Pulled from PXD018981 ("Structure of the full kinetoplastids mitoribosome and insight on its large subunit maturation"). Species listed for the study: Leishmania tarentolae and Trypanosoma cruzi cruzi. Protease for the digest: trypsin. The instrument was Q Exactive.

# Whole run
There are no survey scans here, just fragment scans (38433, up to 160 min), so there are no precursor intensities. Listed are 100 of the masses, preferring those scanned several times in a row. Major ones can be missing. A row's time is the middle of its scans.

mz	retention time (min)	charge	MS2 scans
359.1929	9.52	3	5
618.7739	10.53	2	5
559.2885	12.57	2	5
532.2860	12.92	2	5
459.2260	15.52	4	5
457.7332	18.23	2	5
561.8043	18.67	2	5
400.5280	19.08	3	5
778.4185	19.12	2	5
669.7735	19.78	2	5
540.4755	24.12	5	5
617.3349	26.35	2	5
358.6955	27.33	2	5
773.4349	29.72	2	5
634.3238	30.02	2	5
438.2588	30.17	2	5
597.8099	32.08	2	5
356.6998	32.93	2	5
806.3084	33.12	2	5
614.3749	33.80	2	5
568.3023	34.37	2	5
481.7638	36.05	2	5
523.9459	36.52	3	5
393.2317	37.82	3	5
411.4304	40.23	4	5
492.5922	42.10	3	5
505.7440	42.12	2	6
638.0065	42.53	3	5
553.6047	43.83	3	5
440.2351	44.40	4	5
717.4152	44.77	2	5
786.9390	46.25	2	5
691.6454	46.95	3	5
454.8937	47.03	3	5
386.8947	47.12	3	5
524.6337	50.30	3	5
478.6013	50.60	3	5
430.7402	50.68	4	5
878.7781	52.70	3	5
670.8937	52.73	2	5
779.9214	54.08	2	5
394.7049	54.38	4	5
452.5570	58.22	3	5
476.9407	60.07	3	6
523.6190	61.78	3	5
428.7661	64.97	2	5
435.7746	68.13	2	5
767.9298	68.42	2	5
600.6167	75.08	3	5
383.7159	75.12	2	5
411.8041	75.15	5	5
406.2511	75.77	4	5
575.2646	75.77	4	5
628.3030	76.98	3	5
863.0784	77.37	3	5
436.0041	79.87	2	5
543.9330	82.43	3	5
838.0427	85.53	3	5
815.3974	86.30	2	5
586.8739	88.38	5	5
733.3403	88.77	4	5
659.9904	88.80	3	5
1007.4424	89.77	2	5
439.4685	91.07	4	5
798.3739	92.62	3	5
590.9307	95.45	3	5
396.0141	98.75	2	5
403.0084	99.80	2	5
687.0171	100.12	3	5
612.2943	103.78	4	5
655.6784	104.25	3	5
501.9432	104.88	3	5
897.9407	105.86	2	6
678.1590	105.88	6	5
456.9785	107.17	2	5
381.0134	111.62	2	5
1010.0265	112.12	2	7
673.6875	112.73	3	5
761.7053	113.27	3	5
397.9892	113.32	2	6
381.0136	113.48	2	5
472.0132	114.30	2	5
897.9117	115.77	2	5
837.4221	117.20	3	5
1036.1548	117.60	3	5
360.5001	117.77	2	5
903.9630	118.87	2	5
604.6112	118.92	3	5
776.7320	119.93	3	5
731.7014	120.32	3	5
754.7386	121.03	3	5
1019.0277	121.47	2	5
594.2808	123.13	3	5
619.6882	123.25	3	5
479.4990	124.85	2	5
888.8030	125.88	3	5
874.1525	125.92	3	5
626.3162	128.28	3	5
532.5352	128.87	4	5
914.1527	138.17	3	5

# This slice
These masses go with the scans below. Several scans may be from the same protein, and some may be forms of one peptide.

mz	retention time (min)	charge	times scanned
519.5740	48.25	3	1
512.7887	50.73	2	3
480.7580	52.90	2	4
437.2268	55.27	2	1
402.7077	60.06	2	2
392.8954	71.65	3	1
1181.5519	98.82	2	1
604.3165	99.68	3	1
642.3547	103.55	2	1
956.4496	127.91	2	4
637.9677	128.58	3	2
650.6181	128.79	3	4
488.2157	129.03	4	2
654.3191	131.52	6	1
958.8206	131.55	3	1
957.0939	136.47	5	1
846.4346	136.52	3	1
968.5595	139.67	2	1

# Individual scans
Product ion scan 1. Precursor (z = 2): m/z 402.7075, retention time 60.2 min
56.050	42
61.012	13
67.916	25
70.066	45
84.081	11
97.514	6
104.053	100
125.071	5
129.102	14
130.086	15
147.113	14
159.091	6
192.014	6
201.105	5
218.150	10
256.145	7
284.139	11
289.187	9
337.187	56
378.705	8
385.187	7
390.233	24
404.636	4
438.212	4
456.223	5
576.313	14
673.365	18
Shortlist:
  MPWTAAK (confident)
Fragment assignments: 70.066 (imm P), 84.081 (imm K-NH3), 104.053 (imm M), 129.102 (y1-H2O), 130.086 (y1-NH3), 147.113 (y1), 159.091 (imm W), 201.105 (a2), 218.150 (y2), 256.145 (internal PW-CO), 284.139 (internal PW), 289.187 (y3), 337.187 (y6(2+)), 385.187 (internal PWT), 390.233 (y4), 456.223 (internal PWTA), 576.313 (y5), 673.365 (y6)

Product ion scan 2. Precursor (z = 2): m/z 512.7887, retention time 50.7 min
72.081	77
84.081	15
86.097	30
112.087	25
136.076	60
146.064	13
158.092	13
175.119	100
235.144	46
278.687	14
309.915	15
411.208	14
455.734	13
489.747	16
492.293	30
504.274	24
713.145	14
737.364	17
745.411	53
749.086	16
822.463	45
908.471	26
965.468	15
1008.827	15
Shortlist: unassigned

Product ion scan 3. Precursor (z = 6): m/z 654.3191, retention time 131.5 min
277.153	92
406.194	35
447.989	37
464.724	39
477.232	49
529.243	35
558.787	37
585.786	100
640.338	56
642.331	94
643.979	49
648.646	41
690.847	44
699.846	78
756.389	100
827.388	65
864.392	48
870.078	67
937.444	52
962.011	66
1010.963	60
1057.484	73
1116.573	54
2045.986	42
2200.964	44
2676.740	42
Shortlist: unknown

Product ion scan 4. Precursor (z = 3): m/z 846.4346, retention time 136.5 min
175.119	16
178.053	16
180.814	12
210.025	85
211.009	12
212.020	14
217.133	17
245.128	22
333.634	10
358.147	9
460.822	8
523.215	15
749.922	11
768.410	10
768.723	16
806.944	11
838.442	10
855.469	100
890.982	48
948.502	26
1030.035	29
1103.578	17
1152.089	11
Shortlist:
  AYPFYDAPNPPEFVERLLKDR (probable)
Fragment assignments: 175.119 (y1), 217.133 (internal PF-CO), 245.128 (internal PF), 523.215 (internal PFYD), 749.922 (y12(2+)), 806.944 (y13(2+)), 855.469 (y14(2+)), 890.982 (y15(2+)), 948.502 (y16(2+)), 1030.035 (y17(2+)), 1103.578 (y18(2+)), 1152.089 (y19(2+))

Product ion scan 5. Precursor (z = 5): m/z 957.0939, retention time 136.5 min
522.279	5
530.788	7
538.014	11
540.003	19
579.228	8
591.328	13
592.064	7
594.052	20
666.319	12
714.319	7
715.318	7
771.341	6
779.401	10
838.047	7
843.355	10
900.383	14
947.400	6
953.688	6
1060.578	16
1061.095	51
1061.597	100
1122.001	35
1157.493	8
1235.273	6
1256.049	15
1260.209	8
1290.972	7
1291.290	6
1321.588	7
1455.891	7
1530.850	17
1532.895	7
Shortlist: none found

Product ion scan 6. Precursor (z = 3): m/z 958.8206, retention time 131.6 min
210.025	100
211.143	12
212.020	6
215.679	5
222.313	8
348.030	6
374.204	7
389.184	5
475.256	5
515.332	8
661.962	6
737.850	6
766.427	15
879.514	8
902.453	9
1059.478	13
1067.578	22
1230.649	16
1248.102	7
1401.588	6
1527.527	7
Shortlist:
  AVPIYTLKEEDGDNVYGMLNHIVQR (possible)
Fragment assignments: 475.256 (internal PIYT), 515.332 (y4), 766.427 (y6), 879.514 (y7), 1067.578 (y9), 1230.649 (y10)

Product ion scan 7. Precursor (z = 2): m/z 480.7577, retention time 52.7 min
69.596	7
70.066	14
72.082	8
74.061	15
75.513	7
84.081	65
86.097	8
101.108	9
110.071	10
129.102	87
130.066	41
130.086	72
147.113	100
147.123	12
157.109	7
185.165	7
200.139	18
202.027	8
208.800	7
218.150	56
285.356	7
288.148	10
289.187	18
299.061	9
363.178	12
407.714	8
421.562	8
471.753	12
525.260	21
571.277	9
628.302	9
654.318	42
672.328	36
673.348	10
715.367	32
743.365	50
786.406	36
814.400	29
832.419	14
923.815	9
Relative to scan 1, the neutral mass is about 156.10 Da heavier. Recurring here: scan 1's y1, y2 and y3.
Shortlist:
  RMPWTAAK (confident)
Fragment assignments: 70.066 (imm P), 74.061 (imm T), 84.081 (imm K-NH3), 101.108 (imm K), 129.102 (y1-H2O), 130.086 (y1-NH3), 147.113 (y1), 200.139 (y2-H2O), 218.150 (y2), 288.148 (b2), 289.187 (y3), 363.178 (b6-H2O(2+)), 471.753 (parent-H2O(2+)), 571.277 (b4), 654.318 (b5-H2O), 672.328 (b5), 715.367 (a6), 743.365 (b6), 786.406 (a7), 814.400 (b7)

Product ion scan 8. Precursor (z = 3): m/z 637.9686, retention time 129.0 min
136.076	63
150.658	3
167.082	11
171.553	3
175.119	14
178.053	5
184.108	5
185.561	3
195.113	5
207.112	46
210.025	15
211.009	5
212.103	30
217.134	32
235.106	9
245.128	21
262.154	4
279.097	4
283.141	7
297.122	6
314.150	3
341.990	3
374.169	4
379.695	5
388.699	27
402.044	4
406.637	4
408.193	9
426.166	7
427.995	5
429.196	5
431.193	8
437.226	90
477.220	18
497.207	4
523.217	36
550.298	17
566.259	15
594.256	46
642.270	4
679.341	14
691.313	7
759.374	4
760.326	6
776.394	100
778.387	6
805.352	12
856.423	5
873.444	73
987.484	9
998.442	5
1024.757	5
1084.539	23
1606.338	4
Shortlist:
  AYPFYDAPNPPEFVER (confident)
Fragment assignments: 136.076 (imm Y), 175.119 (y1), 184.108 (internal PN-CO), 195.113 (internal PP), 207.112 (a2), 212.103 (internal PN), 217.134 (internal PF-CO), 235.106 (b2), 245.128 (internal PF), 279.097 (internal YD), 283.141 (internal APN), 314.150 (b3-H2O), 374.169 (internal PEF), 379.695 (y6-H2O(2+)), 388.699 (y6(2+)), 408.193 (internal YPF), 426.166 (internal FYD), 437.226 (y7(2+)), 523.217 (internal PFYD), 550.298 (y4), 594.256 (internal PFYDA), 679.341 (y5), 759.374 (y6-NH3), 776.394 (y6), 856.423 (y7-NH3), 873.444 (y7), 987.484 (y8), 1084.539 (y9)

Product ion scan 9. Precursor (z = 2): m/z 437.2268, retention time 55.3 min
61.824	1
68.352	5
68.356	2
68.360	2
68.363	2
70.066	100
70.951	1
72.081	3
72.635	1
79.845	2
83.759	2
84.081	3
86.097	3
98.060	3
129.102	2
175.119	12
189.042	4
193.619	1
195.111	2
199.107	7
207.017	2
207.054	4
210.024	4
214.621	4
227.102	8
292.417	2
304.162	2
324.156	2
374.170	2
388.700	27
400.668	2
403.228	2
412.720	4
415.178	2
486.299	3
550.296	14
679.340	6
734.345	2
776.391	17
Relative to scan 8, this peptide measures about 1038.44 Da lighter. Recurring here: scan 8's y1, y4, y5, y6 and y6(2+).
Shortlist:
  PPEFVER (confident)
Fragment assignments: 70.066 (imm P), 72.081 (imm V), 175.119 (y1), 195.111 (b2), 199.107 (internal PE-CO), 227.102 (internal PE), 304.162 (y2), 324.156 (b3), 374.170 (internal PEF), 388.700 (y6(2+)), 403.228 (y3), 550.296 (y4), 679.340 (y5), 776.391 (y6)

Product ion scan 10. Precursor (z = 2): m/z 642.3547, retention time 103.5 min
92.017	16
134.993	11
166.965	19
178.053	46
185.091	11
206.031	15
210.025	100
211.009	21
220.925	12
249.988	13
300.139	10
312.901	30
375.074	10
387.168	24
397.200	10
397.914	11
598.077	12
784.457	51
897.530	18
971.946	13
Shortlist:
  SPMALPAEVLQK (probable)
Fragment assignments: 185.091 (b2), 300.139 (internal PMA), 387.168 (b4), 784.457 (y7), 897.530 (y8)

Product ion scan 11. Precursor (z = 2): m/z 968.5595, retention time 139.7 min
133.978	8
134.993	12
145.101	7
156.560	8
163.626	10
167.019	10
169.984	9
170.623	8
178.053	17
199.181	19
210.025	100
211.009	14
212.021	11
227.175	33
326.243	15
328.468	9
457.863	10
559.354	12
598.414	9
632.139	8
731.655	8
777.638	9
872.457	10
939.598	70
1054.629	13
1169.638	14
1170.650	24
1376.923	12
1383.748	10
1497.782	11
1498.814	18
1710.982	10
Shortlist:
  ILVLDNVDDPGLLGTLLR (probable)
Fragment assignments: 199.181 (a2), 227.175 (b2), 326.243 (b3), 559.354 (y5), 939.598 (y9), 1054.629 (y10), 1169.638 (y11), 1497.782 (y14)

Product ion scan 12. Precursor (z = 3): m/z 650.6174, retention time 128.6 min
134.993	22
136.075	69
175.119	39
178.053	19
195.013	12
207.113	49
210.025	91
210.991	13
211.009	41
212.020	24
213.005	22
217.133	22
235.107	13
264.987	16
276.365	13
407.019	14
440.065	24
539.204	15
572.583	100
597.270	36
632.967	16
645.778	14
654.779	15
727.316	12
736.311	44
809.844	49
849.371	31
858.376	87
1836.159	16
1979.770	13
Shortlist:
  AYPFYDAPNPPEFVER with a calcium ion in place of two protons (+37.947 Da) (unlocalised) (possible)
Fragment assignments: 136.075 (imm Y), 175.119 (y1), 207.113 (a2), 235.107 (b2), 572.583 (y14(3+)), 597.270 (y10(2+)), 645.778 (y11-H2O(2+)), 654.779 (y11(2+)), 736.311 (y12(2+)), 809.844 (y13(2+)), 849.371 (y14-H2O(2+)), 858.376 (y14(2+))

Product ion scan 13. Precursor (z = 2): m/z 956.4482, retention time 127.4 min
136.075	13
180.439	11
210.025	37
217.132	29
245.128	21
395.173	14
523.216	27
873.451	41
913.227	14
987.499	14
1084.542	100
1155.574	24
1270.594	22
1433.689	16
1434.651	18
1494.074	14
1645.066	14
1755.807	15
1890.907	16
Same neutral mass as scan 8, in a different charge state, but 2 min earlier. The peaks in common include scan 8's y7, y8 and y9.
Shortlist:
  AYPFYDAPNPPEFVER (probable)
Fragment assignments: 136.075 (imm Y), 217.132 (internal PF-CO), 245.128 (internal PF), 873.451 (y7), 987.499 (y8), 1084.542 (y9), 1155.574 (y10), 1270.594 (y11), 1433.689 (y12)

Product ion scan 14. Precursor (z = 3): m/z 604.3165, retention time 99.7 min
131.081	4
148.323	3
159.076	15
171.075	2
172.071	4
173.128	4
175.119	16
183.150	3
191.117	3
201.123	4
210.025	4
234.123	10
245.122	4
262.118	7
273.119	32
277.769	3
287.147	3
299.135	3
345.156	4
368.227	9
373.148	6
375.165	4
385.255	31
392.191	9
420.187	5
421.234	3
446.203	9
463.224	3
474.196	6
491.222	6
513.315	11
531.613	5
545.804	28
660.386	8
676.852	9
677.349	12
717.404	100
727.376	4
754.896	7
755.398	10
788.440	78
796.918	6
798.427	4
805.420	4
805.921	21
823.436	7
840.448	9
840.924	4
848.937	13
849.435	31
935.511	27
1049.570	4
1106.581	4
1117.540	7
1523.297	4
Shortlist:
  LSVYTSSSGC[Carbamidomethyl]ATVIPLR (unlikely)
Fragment assignments: 173.128 (a2), 175.119 (y1), 201.123 (b2), 368.227 (y3-NH3), 385.255 (y3), 805.921 (y15(2+)), 849.435 (y16(2+))
Likely interfering peptide: TGNFAGFQPLR (2+), giving 159.076 (b2), 273.119 (b3), 420.187 (b4), 491.222 (b5), 513.315 (y4), 660.386 (y5), 717.404 (y6), 788.440 (y7), 935.511 (y8)

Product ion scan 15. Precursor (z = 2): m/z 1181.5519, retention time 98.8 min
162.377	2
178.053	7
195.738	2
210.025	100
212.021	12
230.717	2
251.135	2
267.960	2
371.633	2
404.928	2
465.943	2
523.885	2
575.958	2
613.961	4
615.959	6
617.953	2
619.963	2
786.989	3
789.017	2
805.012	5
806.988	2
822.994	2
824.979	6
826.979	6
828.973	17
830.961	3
Shortlist: unidentified

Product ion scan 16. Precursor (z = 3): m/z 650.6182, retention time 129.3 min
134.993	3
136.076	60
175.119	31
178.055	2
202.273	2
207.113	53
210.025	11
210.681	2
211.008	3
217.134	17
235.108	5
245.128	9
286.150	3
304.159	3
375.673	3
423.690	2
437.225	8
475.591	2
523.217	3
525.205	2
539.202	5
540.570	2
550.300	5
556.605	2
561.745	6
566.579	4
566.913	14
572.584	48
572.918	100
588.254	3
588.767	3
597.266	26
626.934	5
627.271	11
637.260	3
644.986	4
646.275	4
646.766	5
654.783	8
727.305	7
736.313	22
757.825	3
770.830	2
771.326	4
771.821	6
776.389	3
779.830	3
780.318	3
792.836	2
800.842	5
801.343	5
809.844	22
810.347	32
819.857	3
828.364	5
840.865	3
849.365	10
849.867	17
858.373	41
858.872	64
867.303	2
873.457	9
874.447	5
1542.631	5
Shortlist: no confident match

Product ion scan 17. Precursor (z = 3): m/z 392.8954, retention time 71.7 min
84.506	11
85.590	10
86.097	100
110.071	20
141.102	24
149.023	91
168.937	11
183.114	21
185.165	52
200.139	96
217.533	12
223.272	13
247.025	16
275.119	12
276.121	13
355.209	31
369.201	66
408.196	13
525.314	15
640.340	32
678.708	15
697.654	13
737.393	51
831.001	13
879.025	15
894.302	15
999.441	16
Shortlist:
  NIVIPDAVHAK (probable)
Fragment assignments: 86.097 (imm L/I), 110.071 (imm H), 200.139 (a2), 355.209 (y3), 369.201 (y7(2+)), 525.314 (y5), 640.340 (y6), 737.393 (y7)

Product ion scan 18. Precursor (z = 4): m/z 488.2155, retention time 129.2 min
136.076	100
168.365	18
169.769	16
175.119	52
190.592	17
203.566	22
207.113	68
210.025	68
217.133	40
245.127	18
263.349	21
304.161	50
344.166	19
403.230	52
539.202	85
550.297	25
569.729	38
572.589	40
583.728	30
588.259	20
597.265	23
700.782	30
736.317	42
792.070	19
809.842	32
Shortlist:
  AYPFYDAPNPPEFVER, carrying a calcium ion in place of two protons (+37.947 Da) at an undetermined site (possible)
Fragment assignments: 136.076 (imm Y), 175.119 (y1), 207.113 (a2), 217.133 (internal PF-CO), 245.127 (internal PF), 304.161 (y2), 403.230 (y3), 550.297 (y4), 588.259 (y10-H2O(2+)), 597.265 (y10(2+)), 736.317 (y12(2+)), 809.842 (y13(2+))

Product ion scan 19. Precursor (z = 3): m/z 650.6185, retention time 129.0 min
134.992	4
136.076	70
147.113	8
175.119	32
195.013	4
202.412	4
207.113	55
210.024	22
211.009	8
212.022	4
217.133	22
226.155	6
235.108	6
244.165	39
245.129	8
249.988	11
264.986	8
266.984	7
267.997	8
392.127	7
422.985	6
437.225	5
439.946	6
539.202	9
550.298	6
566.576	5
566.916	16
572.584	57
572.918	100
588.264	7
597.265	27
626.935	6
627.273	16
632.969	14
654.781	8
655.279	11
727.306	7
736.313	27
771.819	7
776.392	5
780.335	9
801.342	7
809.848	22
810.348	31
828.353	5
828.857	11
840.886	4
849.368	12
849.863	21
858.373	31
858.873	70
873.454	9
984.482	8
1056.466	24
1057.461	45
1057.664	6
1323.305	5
Shortlist: no reliable match

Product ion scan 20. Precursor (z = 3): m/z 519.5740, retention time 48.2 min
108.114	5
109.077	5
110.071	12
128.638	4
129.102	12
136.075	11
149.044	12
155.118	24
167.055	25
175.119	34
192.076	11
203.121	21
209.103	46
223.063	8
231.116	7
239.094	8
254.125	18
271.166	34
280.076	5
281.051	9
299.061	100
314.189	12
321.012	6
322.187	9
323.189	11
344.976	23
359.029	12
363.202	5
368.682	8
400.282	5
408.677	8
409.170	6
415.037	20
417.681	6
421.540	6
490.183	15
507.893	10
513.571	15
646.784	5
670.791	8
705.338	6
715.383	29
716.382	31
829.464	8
Shortlist: not identified

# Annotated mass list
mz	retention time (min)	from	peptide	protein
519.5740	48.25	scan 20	unknown	-
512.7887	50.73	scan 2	unknown	-
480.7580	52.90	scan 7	RMPWTAAK	Uncharacterized protein (A0A640KK23)
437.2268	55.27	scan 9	PPEFVER	Uncharacterized protein (A0A640KK23)
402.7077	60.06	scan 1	MPWTAAK	Uncharacterized protein (A0A640KK23)
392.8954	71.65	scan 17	NIVIPDAVHAK	tRNA/rRNA methyltransferase SpoU type domain-containing protein (A0A2V2XPT8)
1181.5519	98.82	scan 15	unknown	-
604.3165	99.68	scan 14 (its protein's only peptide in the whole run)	LSVYTSSSGC[Carbamidomethyl]ATVIPLR (only a guess)	Uncharacterized protein (A0A640KSU4), if the peptide is right (rests on one peptide)
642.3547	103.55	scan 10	SPMALPAEVLQK	tRNA/rRNA methyltransferase SpoU type domain-containing protein (A0A2V2XPT8)
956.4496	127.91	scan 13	AYPFYDAPNPPEFVER	Uncharacterized protein (A0A640KK23)
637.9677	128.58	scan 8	AYPFYDAPNPPEFVER	Uncharacterized protein (A0A640KK23)
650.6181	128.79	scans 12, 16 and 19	AYPFYDAPNPPEFVER plus a calcium ion in place of two protons (+37.947 Da), site not determined (only a guess)	Uncharacterized protein (A0A640KK23), if the peptide is right
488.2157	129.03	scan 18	AYPFYDAPNPPEFVER with a calcium ion in place of two protons (+37.947 Da) (unlocalised) (only a guess)	Uncharacterized protein (A0A640KK23), if the peptide is right
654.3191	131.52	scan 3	unknown	-
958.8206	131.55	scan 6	AVPIYTLKEEDGDNVYGMLNHIVQR (uncertain)	tRNA/rRNA methyltransferase SpoU type domain-containing protein (A0A2V2XPT8), if the peptide is right
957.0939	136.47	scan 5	unknown	-
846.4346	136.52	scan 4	AYPFYDAPNPPEFVERLLKDR	Uncharacterized protein (A0A640KK23)
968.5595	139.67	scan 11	ILVLDNVDDPGLLGTLLR	tRNA/rRNA methyltransferase SpoU type domain-containing protein (A0A2V2XPT8)

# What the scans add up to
- Scans 1, 4, 7, 8, 9 and 13: 5 peptides of Uncharacterized protein (LtaPh_2624200, A0A640KK23, Leishmania tarentolae). These scans cover residues 37-44 and 208-228 of its 267 residues. Scans 12 and 18 may belong here too.
- Scans 10, 11 and 17: 3 peptides of tRNA/rRNA methyltransferase SpoU type domain-containing protein (C3747_1g757, A0A2V2XPT8, Trypanosoma cruzi). These scans cover residues 64-74, 77-88 and 221-238 of its 559 residues. Scan 6 may belong here too.